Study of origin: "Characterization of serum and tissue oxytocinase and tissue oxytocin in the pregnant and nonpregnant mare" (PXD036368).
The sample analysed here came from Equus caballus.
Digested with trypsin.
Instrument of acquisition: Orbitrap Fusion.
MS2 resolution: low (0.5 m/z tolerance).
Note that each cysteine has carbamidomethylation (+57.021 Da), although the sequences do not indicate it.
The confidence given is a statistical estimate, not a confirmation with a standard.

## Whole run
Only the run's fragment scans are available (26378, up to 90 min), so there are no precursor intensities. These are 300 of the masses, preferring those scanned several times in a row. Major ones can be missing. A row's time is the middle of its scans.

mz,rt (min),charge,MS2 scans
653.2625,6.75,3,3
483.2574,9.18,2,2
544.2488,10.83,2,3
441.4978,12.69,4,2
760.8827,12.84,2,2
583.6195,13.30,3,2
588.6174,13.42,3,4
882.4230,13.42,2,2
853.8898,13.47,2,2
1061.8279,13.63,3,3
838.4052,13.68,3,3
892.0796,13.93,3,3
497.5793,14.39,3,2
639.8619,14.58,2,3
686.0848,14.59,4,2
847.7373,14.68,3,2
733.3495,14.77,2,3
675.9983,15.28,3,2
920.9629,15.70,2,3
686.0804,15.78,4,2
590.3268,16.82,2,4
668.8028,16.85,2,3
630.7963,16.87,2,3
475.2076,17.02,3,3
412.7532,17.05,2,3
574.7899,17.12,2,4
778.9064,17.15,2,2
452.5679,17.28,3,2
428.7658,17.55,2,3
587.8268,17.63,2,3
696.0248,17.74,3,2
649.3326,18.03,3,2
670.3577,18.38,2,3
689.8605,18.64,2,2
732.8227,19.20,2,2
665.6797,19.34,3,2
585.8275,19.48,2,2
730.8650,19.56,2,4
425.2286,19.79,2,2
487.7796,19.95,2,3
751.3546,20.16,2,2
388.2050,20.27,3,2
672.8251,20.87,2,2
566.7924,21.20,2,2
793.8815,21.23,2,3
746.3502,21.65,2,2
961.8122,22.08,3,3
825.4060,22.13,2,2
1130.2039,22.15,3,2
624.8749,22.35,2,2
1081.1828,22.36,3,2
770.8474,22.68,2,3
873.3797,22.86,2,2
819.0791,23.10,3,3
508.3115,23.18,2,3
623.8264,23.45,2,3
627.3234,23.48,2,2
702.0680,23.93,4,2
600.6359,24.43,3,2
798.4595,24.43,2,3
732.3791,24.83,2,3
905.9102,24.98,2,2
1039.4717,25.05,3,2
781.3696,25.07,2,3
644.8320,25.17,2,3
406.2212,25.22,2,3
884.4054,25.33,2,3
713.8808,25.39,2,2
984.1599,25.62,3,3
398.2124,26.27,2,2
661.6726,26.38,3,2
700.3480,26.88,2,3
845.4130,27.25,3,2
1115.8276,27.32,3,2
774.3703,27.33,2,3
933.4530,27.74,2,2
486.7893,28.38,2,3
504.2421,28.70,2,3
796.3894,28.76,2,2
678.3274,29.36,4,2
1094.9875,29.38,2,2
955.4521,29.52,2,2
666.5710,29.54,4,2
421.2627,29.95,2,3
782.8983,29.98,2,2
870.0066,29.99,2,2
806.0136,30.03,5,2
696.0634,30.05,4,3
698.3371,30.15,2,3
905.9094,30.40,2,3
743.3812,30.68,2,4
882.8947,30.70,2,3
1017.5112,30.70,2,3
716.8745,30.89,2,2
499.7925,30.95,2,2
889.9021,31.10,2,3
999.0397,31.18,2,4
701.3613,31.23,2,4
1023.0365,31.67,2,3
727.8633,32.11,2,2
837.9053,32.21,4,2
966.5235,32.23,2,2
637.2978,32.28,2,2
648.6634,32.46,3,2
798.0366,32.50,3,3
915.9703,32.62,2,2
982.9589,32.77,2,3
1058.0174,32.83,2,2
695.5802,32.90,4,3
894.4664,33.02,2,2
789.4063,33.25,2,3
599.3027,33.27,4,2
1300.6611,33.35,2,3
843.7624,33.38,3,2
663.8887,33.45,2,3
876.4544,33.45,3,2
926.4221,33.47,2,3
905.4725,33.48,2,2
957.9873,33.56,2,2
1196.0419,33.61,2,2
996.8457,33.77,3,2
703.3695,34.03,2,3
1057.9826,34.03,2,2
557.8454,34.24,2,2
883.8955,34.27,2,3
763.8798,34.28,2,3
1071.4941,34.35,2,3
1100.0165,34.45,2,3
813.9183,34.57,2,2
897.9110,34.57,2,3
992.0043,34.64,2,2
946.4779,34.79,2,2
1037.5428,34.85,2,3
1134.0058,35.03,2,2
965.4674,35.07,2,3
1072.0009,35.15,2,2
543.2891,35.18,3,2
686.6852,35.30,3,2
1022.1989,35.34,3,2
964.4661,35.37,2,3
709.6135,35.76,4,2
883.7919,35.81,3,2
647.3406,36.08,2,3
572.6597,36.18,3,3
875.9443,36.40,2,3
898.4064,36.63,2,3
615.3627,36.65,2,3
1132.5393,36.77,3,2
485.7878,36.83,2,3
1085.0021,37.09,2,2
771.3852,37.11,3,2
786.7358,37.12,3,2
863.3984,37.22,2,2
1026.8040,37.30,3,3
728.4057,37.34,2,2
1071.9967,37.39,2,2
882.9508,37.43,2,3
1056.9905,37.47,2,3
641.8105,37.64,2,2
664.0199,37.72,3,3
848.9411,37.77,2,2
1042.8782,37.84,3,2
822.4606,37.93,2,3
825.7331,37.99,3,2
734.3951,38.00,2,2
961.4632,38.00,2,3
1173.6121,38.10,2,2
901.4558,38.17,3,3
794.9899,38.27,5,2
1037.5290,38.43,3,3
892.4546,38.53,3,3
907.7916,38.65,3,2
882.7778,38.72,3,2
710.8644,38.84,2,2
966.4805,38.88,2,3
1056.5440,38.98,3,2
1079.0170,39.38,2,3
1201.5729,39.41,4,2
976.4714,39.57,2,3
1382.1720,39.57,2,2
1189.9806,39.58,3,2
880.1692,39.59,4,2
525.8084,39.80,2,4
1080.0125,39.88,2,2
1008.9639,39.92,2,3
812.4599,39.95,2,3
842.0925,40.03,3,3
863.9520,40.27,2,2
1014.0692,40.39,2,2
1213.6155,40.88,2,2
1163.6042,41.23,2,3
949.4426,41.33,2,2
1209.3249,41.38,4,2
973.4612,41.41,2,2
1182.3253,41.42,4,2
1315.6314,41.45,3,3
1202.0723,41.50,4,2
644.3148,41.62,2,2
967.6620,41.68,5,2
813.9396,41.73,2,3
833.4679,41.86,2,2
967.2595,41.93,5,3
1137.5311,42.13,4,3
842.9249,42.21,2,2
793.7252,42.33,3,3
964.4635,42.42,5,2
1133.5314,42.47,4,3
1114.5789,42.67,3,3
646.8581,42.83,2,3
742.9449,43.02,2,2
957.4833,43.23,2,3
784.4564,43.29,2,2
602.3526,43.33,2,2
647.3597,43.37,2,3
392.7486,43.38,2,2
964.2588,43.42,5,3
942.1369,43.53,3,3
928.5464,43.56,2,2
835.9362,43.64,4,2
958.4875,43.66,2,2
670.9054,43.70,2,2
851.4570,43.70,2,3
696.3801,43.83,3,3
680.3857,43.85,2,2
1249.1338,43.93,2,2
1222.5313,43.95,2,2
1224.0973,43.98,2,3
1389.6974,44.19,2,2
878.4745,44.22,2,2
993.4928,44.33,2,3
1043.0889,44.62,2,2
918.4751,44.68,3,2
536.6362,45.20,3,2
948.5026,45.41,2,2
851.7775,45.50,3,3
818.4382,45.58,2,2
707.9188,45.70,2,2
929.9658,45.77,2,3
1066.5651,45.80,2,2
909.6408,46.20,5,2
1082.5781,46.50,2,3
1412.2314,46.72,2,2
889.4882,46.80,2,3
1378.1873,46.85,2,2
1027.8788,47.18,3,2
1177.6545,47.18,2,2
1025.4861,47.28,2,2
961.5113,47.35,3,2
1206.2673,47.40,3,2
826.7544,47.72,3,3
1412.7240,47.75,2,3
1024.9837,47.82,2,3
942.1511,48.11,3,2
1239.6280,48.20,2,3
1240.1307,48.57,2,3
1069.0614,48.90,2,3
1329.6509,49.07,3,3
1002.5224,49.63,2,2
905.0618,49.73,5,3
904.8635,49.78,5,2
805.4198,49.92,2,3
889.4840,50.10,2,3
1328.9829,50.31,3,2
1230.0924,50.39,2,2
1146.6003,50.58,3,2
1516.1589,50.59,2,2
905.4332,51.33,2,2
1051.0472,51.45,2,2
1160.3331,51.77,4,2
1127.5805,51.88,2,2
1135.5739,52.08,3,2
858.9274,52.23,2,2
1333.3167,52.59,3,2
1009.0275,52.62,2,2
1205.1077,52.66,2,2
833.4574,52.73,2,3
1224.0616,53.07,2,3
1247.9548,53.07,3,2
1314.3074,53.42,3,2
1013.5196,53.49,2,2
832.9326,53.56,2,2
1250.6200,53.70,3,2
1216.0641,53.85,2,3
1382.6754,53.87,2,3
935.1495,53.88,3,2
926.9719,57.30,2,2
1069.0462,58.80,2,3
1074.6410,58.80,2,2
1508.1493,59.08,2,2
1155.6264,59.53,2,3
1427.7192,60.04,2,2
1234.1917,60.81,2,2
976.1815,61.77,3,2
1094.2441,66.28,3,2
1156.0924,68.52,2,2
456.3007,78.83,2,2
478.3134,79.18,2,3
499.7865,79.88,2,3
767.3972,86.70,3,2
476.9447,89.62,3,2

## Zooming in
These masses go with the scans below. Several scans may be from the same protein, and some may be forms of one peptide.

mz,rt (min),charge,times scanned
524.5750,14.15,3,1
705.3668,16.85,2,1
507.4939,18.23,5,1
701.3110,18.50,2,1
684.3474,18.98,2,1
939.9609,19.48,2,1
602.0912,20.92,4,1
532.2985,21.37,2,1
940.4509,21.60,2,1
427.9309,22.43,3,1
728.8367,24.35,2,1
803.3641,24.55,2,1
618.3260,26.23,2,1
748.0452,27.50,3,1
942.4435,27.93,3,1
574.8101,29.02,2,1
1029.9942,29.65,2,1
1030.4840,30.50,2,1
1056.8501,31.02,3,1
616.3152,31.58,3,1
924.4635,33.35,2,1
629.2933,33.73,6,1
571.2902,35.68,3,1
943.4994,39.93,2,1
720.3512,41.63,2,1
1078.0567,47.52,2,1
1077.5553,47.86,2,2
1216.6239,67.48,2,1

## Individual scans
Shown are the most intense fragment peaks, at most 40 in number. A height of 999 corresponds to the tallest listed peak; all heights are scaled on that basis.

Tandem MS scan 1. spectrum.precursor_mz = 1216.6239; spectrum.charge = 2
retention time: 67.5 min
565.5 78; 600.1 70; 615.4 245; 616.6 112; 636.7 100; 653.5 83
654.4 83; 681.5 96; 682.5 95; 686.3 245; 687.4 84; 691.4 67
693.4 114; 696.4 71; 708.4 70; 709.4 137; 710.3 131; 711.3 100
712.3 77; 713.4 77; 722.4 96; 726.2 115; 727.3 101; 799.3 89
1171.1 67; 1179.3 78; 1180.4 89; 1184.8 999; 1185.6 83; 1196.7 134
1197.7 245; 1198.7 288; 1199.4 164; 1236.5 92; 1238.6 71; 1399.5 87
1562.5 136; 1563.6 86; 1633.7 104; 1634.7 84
Peak identities:
- y10, 1236.5
- y11, 1399.5
- y12, 1562.5
- y13, 1633.7
- b6, 686.3
- b7, 799.3
- b10, 1196.7
- y5-H2O, 600.1
- y11-H2O^2, 691.4
- b10-NH3, 1179.3
- b6 13C, 687.4
- y12 13C, 1563.6
- y13 13C, 1634.7
Top hit: [+42.0106]-M[+15.9949]IAAQLLAYYFTELKDDQIK 90%

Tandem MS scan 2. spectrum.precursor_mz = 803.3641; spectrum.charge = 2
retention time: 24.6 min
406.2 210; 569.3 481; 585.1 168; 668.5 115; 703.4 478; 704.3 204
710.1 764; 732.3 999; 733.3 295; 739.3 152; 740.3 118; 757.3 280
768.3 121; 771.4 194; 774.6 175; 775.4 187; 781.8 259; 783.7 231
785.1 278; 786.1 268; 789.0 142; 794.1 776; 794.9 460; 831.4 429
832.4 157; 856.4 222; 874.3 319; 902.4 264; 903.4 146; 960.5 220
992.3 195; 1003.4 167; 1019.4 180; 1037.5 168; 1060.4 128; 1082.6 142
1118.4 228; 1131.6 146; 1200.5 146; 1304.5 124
Peak identities: no assignments
Top hit: no confident match

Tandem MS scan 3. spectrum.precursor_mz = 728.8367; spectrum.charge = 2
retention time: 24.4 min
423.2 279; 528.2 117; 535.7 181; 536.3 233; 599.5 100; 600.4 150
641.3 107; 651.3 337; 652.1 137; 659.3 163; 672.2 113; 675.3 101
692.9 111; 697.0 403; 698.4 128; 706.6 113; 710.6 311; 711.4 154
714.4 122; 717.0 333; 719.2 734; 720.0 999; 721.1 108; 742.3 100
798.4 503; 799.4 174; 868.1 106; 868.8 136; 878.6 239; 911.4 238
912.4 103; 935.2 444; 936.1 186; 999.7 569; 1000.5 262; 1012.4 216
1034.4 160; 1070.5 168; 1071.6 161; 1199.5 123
Peak identities:
- y3, 423.2
- y4, 536.3
- y5, 651.3
- y6, 798.4
- y7, 911.4
- y8, 1012.4
- b6, 659.3
- b9, 1034.4
- b5-H2O, 528.2
- b6-H2O, 641.3
- prec-H2O^2, 720.0
- y6 13C, 799.4
- y7 13C, 912.4
Top hit: LSDETLM[+15.9949]DIM[+15.9949]TR 99%

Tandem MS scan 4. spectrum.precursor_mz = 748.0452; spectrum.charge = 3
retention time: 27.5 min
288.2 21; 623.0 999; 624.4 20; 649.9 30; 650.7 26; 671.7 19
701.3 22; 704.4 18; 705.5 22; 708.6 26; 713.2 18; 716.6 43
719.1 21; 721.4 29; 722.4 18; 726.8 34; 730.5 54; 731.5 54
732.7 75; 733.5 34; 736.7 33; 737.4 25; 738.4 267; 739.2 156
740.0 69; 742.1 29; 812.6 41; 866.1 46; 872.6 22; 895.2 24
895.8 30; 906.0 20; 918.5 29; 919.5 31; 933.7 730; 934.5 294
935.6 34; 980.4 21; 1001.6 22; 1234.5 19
Peak identities: no assignments
Top hit: none found

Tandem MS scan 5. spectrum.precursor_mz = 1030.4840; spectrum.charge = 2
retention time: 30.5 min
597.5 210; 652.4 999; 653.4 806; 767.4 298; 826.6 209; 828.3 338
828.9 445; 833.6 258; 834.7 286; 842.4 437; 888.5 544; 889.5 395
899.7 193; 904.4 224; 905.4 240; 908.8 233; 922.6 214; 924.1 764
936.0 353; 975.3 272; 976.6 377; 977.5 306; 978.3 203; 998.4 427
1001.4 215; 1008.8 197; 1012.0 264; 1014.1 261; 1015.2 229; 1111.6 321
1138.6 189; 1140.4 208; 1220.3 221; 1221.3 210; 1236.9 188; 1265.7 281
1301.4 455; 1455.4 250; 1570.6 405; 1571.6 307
Peak identities:
- y8, 888.5
- y9, 975.3
- y10, 1138.6
- y14, 1570.6
- y15^2, 842.4
- y16^2, 924.1
- b8-H2O, 904.4
- b8-NH3, 905.4
- y13 or b13, 1455.4
- y8 13C, 889.5
- y14 13C, 1571.6
Top hit: NVYIN[+0.9840]GIM[+15.9949]YSPVSNTNEK 90%

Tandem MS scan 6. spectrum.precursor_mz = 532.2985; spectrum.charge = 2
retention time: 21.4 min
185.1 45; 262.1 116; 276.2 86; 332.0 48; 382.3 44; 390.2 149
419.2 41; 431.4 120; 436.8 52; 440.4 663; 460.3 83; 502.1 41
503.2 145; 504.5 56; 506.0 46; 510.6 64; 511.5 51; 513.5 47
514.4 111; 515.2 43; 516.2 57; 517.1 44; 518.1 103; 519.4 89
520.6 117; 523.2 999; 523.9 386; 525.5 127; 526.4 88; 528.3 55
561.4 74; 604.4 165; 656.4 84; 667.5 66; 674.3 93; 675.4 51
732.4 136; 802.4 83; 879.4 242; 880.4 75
Peak identities:
- y2, 262.1
- y3, 390.2
- y4, 503.2
- y5, 604.4
- y6, 732.4
- y7, 879.4
- y7^2, 440.4
- b2, 185.1
- b4, 460.3
- b5, 561.4
- b6, 674.3
- b7, 802.4
- y7-H2O^2, 431.4
- b6-H2O, 656.4
- prec-H2O^2, 523.2
- b6 13C, 675.4
- y7 13C, 880.4
Top hit: AIFQTIQSR 99%

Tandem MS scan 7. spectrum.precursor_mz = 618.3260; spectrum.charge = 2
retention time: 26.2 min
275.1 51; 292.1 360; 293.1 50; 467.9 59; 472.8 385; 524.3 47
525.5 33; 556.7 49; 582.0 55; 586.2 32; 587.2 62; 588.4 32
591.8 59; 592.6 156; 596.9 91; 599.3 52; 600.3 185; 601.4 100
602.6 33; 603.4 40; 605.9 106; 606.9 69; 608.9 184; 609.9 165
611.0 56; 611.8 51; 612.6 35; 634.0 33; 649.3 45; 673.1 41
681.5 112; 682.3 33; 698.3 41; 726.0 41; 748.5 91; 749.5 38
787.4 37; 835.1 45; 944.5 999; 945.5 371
Peak identities:
- y5, 649.3
- y6, 748.5
- y8, 944.5
- y8^2, 472.8
- b2, 292.1
- b5, 587.2
- b2-NH3, 275.1
- y6 13C, 749.5
- y8 13C, 945.5
Top hit: YQPVVDIVM[+15.9949]R 85%

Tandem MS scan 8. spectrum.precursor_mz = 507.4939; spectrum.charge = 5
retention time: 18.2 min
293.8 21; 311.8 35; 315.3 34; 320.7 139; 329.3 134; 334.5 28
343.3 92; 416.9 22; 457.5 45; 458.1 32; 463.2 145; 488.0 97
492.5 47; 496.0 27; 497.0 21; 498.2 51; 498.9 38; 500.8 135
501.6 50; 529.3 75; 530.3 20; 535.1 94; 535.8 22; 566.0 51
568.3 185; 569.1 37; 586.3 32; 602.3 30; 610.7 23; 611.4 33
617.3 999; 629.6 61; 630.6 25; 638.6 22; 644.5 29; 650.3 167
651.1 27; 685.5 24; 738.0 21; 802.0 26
Peak identities:
- y13^2, 738.0
- y14^2, 802.0
- y14^3, 535.1
- y16^3, 617.3
- y17^3, 650.3
- b5, 586.3
- b6, 685.5
- b6^2, 343.3
- y3-H2O, 329.3
- b5-H2O or y15^3, 568.3
Top hit: KKESLVFVQTDKPIYKPGQTVK 90%

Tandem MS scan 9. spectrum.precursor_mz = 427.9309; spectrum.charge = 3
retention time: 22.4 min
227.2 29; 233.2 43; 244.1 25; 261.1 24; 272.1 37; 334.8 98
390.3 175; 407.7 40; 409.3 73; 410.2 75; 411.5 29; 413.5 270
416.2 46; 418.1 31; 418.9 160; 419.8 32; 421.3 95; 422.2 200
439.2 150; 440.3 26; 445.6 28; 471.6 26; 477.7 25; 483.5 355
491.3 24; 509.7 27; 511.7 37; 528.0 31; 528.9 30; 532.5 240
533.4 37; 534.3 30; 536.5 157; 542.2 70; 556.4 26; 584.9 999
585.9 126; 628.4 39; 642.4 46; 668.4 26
Peak identities:
- y9^2, 536.5
- y10^2, 584.9
- y10^3, 390.3
- b4, 439.2
- y7-H2O^2, 413.5
- b4-H2O, 421.3
- b4 13C, 440.3
Top hit: IPLDEKNIVLK 80%

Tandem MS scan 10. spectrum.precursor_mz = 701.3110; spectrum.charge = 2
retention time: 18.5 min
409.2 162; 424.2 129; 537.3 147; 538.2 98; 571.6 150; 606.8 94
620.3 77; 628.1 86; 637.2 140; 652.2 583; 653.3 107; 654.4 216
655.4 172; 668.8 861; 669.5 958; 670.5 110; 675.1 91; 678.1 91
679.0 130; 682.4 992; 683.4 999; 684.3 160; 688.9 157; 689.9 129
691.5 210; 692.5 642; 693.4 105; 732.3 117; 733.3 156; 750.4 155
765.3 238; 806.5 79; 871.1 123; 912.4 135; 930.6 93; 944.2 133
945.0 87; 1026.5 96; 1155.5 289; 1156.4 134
Peak identities:
- y3, 409.2
- y4, 538.2
- y5, 652.2
- y6, 765.3
- y7, 912.4
- y8, 1026.5
- y9, 1155.5
- b5, 637.2
- b6, 750.4
- b5-NH3, 620.3
- b6-H2O, 732.3
- b6-NH3, 733.3
- prec-H2O^2, 692.5
- y5 13C, 653.3
- y9 13C, 1156.4
Top hit: VM[+15.9949]ENFINESM[+15.9949]R 99%

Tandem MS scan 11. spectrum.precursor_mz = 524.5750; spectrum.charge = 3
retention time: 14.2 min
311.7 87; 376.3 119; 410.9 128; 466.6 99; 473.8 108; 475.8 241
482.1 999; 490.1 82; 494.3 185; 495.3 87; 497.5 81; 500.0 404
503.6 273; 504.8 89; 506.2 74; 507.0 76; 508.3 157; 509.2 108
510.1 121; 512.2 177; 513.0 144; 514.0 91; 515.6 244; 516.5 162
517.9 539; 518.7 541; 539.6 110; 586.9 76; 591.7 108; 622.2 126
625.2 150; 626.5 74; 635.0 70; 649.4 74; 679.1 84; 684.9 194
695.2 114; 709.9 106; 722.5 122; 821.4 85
Peak identities:
- y4, 494.3
- y5, 622.2
- y6^2, 376.3
- b5, 512.2
- b6, 625.2
- b7, 722.5
- b8, 821.4
- b9^2, 475.8
- b10^2, 539.6
- prec-H2O^3, 518.7
Top hit: N[+0.9840]GTHTLPVEQGDM[+15.9949]R 95%

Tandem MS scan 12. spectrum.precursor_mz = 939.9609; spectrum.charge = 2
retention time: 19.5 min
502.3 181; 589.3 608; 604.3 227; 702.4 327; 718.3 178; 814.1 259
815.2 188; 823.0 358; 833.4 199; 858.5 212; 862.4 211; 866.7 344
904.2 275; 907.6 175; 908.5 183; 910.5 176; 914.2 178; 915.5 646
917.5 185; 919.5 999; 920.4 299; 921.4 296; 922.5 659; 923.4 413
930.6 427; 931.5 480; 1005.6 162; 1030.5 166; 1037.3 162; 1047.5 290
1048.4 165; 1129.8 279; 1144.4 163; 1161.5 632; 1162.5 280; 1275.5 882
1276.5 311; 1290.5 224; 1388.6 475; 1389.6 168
Peak identities:
- y4, 502.3
- y5, 589.3
- y6, 702.4
- y7, 862.4
- y8, 919.5
- y9, 1047.5
- y10, 1161.5
- y11, 1275.5
- y12, 1388.6
- y14^2, 823.0
- y15^2, 866.7
- b5, 604.3
- b6, 718.3
- b11, 1290.5
- y9-NH3, 1030.5
- y10-NH3, 1144.4
- prec-H2O^2, 930.6
- y8 13C, 920.4
- y9 13C, 1048.4
- y10 13C, 1162.5
- y11 13C, 1276.5
- y12 13C, 1389.6
Top hit: FSQQLNNQGCLSQQVK 99%

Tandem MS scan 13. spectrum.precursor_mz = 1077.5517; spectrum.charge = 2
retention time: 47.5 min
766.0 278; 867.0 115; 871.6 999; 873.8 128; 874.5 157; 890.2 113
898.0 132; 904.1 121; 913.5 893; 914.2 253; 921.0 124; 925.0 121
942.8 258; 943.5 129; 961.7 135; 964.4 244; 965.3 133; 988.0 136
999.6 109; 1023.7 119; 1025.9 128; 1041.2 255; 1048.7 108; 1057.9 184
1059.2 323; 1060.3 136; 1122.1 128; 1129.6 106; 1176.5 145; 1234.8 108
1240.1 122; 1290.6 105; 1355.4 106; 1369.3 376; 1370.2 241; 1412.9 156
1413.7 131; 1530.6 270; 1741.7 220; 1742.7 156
Peak identities:
- y13, 1530.6
- y13^2, 766.0
- y15, 1741.7
- y15^2, 871.6
- y16^2, 921.0
- b11-NH3, 1176.5
- y15 13C, 1742.7
Top hit: VVDVPNPPFDLELTDQLDK 80%

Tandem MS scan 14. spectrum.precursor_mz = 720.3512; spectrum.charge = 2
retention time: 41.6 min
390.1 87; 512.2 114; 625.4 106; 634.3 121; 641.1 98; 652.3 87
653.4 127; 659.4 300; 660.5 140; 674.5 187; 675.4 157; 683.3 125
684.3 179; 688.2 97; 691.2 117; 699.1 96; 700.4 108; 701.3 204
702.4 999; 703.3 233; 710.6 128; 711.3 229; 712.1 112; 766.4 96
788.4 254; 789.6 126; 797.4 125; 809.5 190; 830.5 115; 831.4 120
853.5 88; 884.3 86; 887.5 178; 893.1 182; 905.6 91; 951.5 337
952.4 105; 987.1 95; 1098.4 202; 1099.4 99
Peak identities:
- y4, 512.2
- y5, 625.4
- y6, 788.4
- y7, 951.5
- y8, 1098.4
- b5, 652.3
- b5-H2O, 634.3
- b6-H2O, 797.4
- prec-H2O^2, 711.3
- y6 13C, 789.6
- y7 13C, 952.4
- y8 13C, 1099.4
Top hit: ELVFYYLM[+15.9949]M[+15.9949]AK 99%

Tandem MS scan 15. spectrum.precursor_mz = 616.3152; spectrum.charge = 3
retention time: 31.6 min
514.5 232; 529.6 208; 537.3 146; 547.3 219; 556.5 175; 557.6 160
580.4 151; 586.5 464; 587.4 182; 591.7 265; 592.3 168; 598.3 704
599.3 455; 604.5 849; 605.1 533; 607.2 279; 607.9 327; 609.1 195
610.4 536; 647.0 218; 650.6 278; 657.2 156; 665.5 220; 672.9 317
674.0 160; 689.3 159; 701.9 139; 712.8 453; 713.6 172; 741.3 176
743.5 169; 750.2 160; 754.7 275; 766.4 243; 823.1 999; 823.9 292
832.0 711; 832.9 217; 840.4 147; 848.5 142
Peak identities:
- y4, 537.3
- y6, 766.4
- y14^2, 832.0
- y5 or y11^2, 665.5
- prec-H2O^3, 610.4
Top hit: AIGYLNTGYQTQLNYK 90%

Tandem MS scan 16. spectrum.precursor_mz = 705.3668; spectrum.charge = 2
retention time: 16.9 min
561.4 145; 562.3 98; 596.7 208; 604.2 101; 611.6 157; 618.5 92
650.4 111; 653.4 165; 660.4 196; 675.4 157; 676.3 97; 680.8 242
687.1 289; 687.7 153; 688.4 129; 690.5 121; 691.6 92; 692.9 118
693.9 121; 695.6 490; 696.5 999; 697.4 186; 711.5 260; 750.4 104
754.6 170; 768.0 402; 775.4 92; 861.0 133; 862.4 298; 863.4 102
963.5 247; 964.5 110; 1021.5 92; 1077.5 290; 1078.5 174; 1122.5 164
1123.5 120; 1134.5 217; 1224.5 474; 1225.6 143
Peak identities:
- y5, 561.4
- y6, 660.4
- y7, 775.4
- y8, 862.4
- y9, 963.5
- y10, 1077.5
- y11, 1224.5
- b7, 750.4
- b10, 1021.5
- b11, 1134.5
- prec-H2O^2, 696.5
- y8 13C, 863.4
- y9 13C, 964.5
- y10 13C, 1078.5
- y11 13C, 1225.6
Top hit: GKFNTSDVTAIEK 99%

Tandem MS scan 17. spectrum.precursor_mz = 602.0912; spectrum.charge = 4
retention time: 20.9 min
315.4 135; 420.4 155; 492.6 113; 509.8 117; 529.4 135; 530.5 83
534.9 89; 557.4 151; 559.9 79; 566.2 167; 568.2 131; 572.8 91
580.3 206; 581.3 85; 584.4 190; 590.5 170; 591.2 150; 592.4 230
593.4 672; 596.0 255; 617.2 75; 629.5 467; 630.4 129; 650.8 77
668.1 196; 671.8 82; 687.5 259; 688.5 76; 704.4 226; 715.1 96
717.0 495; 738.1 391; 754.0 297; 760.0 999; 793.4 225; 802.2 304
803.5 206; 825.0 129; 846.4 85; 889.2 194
Compared with scan 8, this peptide measures about 128.10 Da lighter. The peaks in common include that scan's y13^2, y14^2 and y16^3. Moved by the same mass, divided by the ion's charge: that scan's b6 to 557.4 (b5 here), y14^3 to 492.6 (y13^3 here).
Peak identities:
- y6, 629.5
- y6^2, 315.4
- y10^2, 566.2
- y13^2, 738.1
- y13^3, 492.6
- y14^2, 802.2
- y16^3, 617.2
- y19^3, 717.0
- y20^3, 760.0
- b5, 557.4
- b6, 704.4
- b7, 803.5
- b14^2, 825.0
- b15^2, 889.2
- b15^3, 593.4
- y6 13C, 630.4
Top hit: KESLVFVQTDKPIYKPGQTVK 99%

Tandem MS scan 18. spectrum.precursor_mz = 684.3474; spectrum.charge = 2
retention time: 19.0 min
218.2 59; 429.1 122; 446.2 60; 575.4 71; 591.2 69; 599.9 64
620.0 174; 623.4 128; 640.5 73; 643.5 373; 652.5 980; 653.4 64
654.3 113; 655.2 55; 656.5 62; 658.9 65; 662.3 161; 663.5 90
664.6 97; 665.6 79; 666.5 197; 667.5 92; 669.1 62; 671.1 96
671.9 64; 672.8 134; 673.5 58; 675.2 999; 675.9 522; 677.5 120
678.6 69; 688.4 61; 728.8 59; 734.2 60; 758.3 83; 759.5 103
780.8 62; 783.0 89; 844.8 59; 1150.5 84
Peak identities:
- y2, 218.2
- y4, 446.2
- y5, 575.4
- y6, 688.4
- y11^2, 620.0
- b10, 1150.5
- y4-NH3, 429.1
- b6-H2O, 662.3
- prec-H2O^2, 675.2
- b6-H2O 13C, 663.5
Top hit: EGFAM[+15.9949]KLEVEAK 99%

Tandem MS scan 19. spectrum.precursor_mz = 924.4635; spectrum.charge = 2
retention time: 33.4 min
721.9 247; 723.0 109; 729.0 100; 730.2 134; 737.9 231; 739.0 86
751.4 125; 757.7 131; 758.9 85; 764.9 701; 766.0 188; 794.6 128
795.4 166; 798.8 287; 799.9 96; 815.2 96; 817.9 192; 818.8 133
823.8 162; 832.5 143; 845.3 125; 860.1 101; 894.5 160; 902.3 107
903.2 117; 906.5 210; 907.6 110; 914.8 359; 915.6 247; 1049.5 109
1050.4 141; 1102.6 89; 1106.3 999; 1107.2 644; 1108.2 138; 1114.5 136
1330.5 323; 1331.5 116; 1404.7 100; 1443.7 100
Peak identities:
- y7, 894.5
- y9, 1114.5
- y11, 1330.5
- y12, 1443.7
- y14^2, 832.5
- y11 13C, 1331.5
Top hit: AIGYLN[+0.9840]TGYQTQLNYK 60%

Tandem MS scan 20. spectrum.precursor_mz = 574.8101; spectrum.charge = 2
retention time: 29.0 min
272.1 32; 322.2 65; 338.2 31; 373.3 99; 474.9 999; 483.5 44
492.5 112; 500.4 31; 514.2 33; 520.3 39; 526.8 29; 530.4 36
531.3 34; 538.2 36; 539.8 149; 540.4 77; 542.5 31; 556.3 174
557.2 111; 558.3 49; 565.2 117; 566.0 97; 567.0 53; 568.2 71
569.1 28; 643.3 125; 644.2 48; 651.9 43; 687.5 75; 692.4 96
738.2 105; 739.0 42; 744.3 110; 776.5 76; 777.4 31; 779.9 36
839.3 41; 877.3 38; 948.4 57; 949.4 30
Peak identities:
- y2, 272.1
- y3, 373.3
- y4, 520.3
- y8, 948.4
- y8^2, 474.9
- b7, 776.5
- b8, 877.3
- b7 13C, 777.4
- y8 13C, 949.4
Top hit: SLPAM[+15.9949]IFTPR 99%

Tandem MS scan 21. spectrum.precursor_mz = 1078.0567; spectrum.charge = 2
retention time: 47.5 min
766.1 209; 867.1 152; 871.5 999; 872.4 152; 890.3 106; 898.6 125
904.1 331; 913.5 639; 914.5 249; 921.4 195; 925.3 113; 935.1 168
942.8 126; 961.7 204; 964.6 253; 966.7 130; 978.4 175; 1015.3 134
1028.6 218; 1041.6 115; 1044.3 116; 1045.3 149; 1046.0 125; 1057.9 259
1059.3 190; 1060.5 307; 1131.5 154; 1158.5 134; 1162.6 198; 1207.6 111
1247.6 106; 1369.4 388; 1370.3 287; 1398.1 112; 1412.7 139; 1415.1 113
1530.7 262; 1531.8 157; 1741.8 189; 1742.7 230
Peak identities:
- y13, 1530.7
- y13^2, 766.1
- y15, 1741.8
- y15^2, 871.5
- y17^2, 978.4
- y13 13C, 1531.8
- y15 13C, 1742.7
Top hit: VVDVPNPPFDLELTDQLDK as its M+1 isotope 70%

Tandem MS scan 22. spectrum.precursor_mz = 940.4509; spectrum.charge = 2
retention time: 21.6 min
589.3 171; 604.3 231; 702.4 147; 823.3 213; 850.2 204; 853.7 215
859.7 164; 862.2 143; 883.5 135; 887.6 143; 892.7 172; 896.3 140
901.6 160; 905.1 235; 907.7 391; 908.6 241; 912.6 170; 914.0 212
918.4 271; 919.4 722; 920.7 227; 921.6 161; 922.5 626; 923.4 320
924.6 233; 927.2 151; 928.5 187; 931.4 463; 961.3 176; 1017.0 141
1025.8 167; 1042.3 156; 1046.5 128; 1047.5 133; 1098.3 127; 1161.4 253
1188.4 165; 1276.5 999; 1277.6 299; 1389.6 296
Relative to scan 12, this peptide measures about 0.98 Da heavier. Shared peaks include that scan's b5, y5, y6, y7, y8, y9 and y14^2.
Peak identities:
- y5, 589.3
- y6, 702.4
- y7, 862.2
- y8, 919.4
- y9, 1047.5
- y11, 1276.5
- y12, 1389.6
- y14^2, 823.3
- b5, 604.3
- b8, 961.3
- y10 or b10-NH3, 1161.4
- prec-H2O^2, 931.4
- y11 13C, 1277.6
Top hit: FSQQLN[+0.9840]NQGCLSQQVK 85% / FSQQLNN[+0.9840]QGCLSQQVK 10%

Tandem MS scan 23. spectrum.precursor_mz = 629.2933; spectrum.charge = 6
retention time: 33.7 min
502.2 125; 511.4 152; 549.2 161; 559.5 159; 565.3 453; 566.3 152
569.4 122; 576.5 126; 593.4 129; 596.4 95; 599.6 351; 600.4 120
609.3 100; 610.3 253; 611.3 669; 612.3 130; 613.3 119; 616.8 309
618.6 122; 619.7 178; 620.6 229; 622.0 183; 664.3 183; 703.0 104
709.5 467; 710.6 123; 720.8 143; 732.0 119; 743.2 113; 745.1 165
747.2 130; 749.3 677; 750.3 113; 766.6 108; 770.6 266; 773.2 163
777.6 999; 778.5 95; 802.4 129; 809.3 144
Peak identities:
- y5, 565.3
- y6, 664.3
- y7, 777.6
- y19^3, 709.5
- y5 13C, 566.3
- y7 13C, 778.5
Top hit: HKDHSPCHAFQWLSEENEEAHHTANLVFSPSK as its M+1 isotope 80%

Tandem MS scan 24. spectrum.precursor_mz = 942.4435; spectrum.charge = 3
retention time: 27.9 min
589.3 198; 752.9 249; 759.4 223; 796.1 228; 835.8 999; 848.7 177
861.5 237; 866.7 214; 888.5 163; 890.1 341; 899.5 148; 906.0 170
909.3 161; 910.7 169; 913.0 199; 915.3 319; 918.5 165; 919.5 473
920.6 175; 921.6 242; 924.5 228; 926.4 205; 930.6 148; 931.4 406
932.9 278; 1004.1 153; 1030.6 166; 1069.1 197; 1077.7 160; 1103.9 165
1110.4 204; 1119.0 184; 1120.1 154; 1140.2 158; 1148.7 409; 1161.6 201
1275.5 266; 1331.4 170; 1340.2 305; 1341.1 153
Compared with scan 12, this peptide measures about 946.40 Da heavier. The peaks in common include that scan's y5, y8, y10, y11 and y15^2.
Peak identities:
- y5, 589.3
- y8, 919.5
- y10, 1161.6
- y11, 1275.5
- y15^2, 866.7
- y17^2, 1004.1
- y19^2, 1148.7
- y23^3, 899.5
- b15^2, 890.1
- b19^2, 1119.0
- b23^2, 1340.2
- y8 13C, 920.6
Top hit: ESEAICEKFSQQLNNQGCLSQQVK 90%

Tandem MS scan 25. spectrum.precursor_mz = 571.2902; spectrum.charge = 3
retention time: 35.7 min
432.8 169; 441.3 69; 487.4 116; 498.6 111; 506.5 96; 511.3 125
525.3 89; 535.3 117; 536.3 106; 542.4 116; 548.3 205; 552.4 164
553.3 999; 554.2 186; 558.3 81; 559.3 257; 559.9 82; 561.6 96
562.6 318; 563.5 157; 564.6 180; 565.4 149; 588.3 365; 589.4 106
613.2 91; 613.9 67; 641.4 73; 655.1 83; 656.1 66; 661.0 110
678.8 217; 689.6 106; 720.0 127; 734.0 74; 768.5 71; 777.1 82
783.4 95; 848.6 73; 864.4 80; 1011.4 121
Peak identities:
- y4, 487.4
- y5, 588.3
- y7, 848.6
- y8^2, 498.6
- y9^2, 548.3
- b8, 864.4
- b8^2, 432.8
- b9, 1011.4
- b9^2, 506.5
- b10^2, 562.6
- b11^2, 613.2
- b14^2, 783.4
- y13-H2O^2, 768.5
- b12-H2O^2, 661.0
- prec-H2O^3, 565.4
- y5 13C, 589.4
Top hit: ASSNEEVM[+15.9949]FLTIQVK 99%

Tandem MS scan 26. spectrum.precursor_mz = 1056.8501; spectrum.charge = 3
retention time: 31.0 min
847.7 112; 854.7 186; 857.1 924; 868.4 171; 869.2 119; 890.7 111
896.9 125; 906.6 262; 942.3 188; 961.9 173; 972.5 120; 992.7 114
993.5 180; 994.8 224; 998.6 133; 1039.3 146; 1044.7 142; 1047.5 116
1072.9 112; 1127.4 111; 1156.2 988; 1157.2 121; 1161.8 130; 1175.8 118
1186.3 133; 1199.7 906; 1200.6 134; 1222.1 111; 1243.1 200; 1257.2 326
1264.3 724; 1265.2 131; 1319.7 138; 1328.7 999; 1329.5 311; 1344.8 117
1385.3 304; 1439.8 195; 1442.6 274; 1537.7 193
Peak identities:
- y10, 1044.7
- y16^2, 857.1
- y17^2, 906.6
- y22^2, 1156.2
- y23^2, 1199.7
- y24^2, 1264.3
- y25^2, 1328.7
- y26^2, 1385.3
- y27^2, 1442.6
- b14-NH3, 1439.8
- y19^2 or a10, 998.6
Top hit: VSVNLEESPAFLAVPGEKEQGSHCISGNGR 90%

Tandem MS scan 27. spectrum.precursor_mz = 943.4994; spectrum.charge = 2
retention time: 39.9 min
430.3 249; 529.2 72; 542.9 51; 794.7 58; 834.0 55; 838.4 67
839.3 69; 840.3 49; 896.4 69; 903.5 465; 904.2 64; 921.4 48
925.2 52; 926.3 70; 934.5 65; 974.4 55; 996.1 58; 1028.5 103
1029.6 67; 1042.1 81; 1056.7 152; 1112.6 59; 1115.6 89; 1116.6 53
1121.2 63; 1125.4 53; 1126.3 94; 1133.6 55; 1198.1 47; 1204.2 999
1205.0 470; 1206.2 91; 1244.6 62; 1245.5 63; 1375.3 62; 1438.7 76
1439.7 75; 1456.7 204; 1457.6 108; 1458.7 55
Peak identities:
- y4, 430.3
- y5, 529.2
- y10, 1028.5
- y11, 1115.6
- y12, 1244.6
- b14, 1456.7
- b14-H2O, 1438.7
- prec-H2O^2, 934.5
- y10 13C, 1029.6
- y11 13C, 1116.6
- b14 13C, 1457.6
Top hit: VSVNLEESPAFLAVPGEK 90%

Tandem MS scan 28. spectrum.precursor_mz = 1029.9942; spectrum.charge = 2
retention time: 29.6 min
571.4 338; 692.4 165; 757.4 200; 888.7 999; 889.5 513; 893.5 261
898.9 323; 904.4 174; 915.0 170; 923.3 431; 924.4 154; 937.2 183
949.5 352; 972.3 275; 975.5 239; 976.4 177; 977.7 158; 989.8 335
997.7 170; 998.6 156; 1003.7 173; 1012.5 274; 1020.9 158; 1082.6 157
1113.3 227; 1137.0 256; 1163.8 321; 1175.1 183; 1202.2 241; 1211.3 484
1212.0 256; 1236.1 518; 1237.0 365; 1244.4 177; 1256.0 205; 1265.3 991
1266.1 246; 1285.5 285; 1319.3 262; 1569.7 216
Peak identities:
- y6, 692.4
- y8, 888.7
- y9, 975.5
- y11, 1285.5
- y14, 1569.7
- y16^2, 923.3
- b7-NH3, 757.4
- b8-NH3, 904.4
- a8, 893.5
- prec-H2O^2, 1020.9
- y8 13C, 889.5
- y9 13C, 976.4
Top hit: NVYINGIM[+15.9949]YSPVSNTNEK 90%

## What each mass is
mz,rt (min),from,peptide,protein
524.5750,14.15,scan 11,N[+0.9840]GTHTLPVEQGDM[+15.9949]R,A2M
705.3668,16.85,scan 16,GKFNTSDVTAIEK,HK1
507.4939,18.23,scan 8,KKESLVFVQTDKPIYKPGQTVK,A2M
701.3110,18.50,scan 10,VM[+15.9949]ENFINESM[+15.9949]R,CYP19A1
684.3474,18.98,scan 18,EGFAM[+15.9949]KLEVEAK,A2M
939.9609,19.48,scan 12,FSQQLNNQGCLSQQVK,A2M
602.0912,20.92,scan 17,KESLVFVQTDKPIYKPGQTVK,A2M
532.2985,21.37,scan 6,AIFQTIQSR,IPO7
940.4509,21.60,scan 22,FSQQLN[+0.9840]NQGCLSQQVK (site uncertain),A2M
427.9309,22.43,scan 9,IPLDEKNIVLK (uncertain),"CYP19A1, if the peptide is right"
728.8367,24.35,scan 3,LSDETLM[+15.9949]DIM[+15.9949]TR,HK1
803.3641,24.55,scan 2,unlabelled,-
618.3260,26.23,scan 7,YQPVVDIVM[+15.9949]R,CYP19A1
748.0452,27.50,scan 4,unlabelled,-
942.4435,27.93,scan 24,ESEAICEKFSQQLNNQGCLSQQVK,A2M
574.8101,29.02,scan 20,SLPAM[+15.9949]IFTPR,CYP19A1
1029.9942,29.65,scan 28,NVYINGIM[+15.9949]YSPVSNTNEK,A2M
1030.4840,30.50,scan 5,NVYIN[+0.9840]GIM[+15.9949]YSPVSNTNEK,A2M
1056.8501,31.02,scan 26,VSVNLEESPAFLAVPGEKEQGSHCISGNGR,A2M
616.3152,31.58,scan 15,AIGYLNTGYQTQLNYK,A2M
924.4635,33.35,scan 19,AIGYLN[+0.9840]TGYQTQLNYK (uncertain),"A2M, if the peptide is right"
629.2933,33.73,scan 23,HKDHSPCHAFQWLSEENEEAHHTANLVFSPSK as its M+1 isotope (uncertain),"A2M, if the peptide is right"
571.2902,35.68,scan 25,ASSNEEVM[+15.9949]FLTIQVK,A2M
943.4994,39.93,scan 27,VSVNLEESPAFLAVPGEK,A2M
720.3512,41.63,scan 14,ELVFYYLM[+15.9949]M[+15.9949]AK,A2M
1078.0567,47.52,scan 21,VVDVPNPPFDLELTDQLDK as its M+1 isotope (uncertain),"NRCAM, if the peptide is right"
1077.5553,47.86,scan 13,VVDVPNPPFDLELTDQLDK (uncertain),"NRCAM, if the peptide is right"
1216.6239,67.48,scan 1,[+42.0106]-M[+15.9949]IAAQLLAYYFTELKDDQIK,HK1

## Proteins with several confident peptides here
- Scans 1, 3 and 16: 3 peptides of hexokinase (HK1, F7BA85). These scans cover residues 1-20, 31-42 and 332-344 of its 915 residues.
- Scans 5, 8, 11, 12, 14, 15, 17, 18, 22, 24, 25, 26, 27 and 28: 12 peptides of Alpha-2-macroglobulin (A2M, F6RI47). These scans cover residues 94-108, 124-145, 282-305, 314-325, 492-502, 508-521, 649-666, 827-856 and 1007-1022 of its 1476 residues. Scans 19 and 23 may belong here too.
- Scans 7, 10 and 20: 3 peptides of Aromatase (CYP19A1, O46512). These scans cover residues 355-375 and 486-495 of its 503 residues. Scan 9 may belong here too.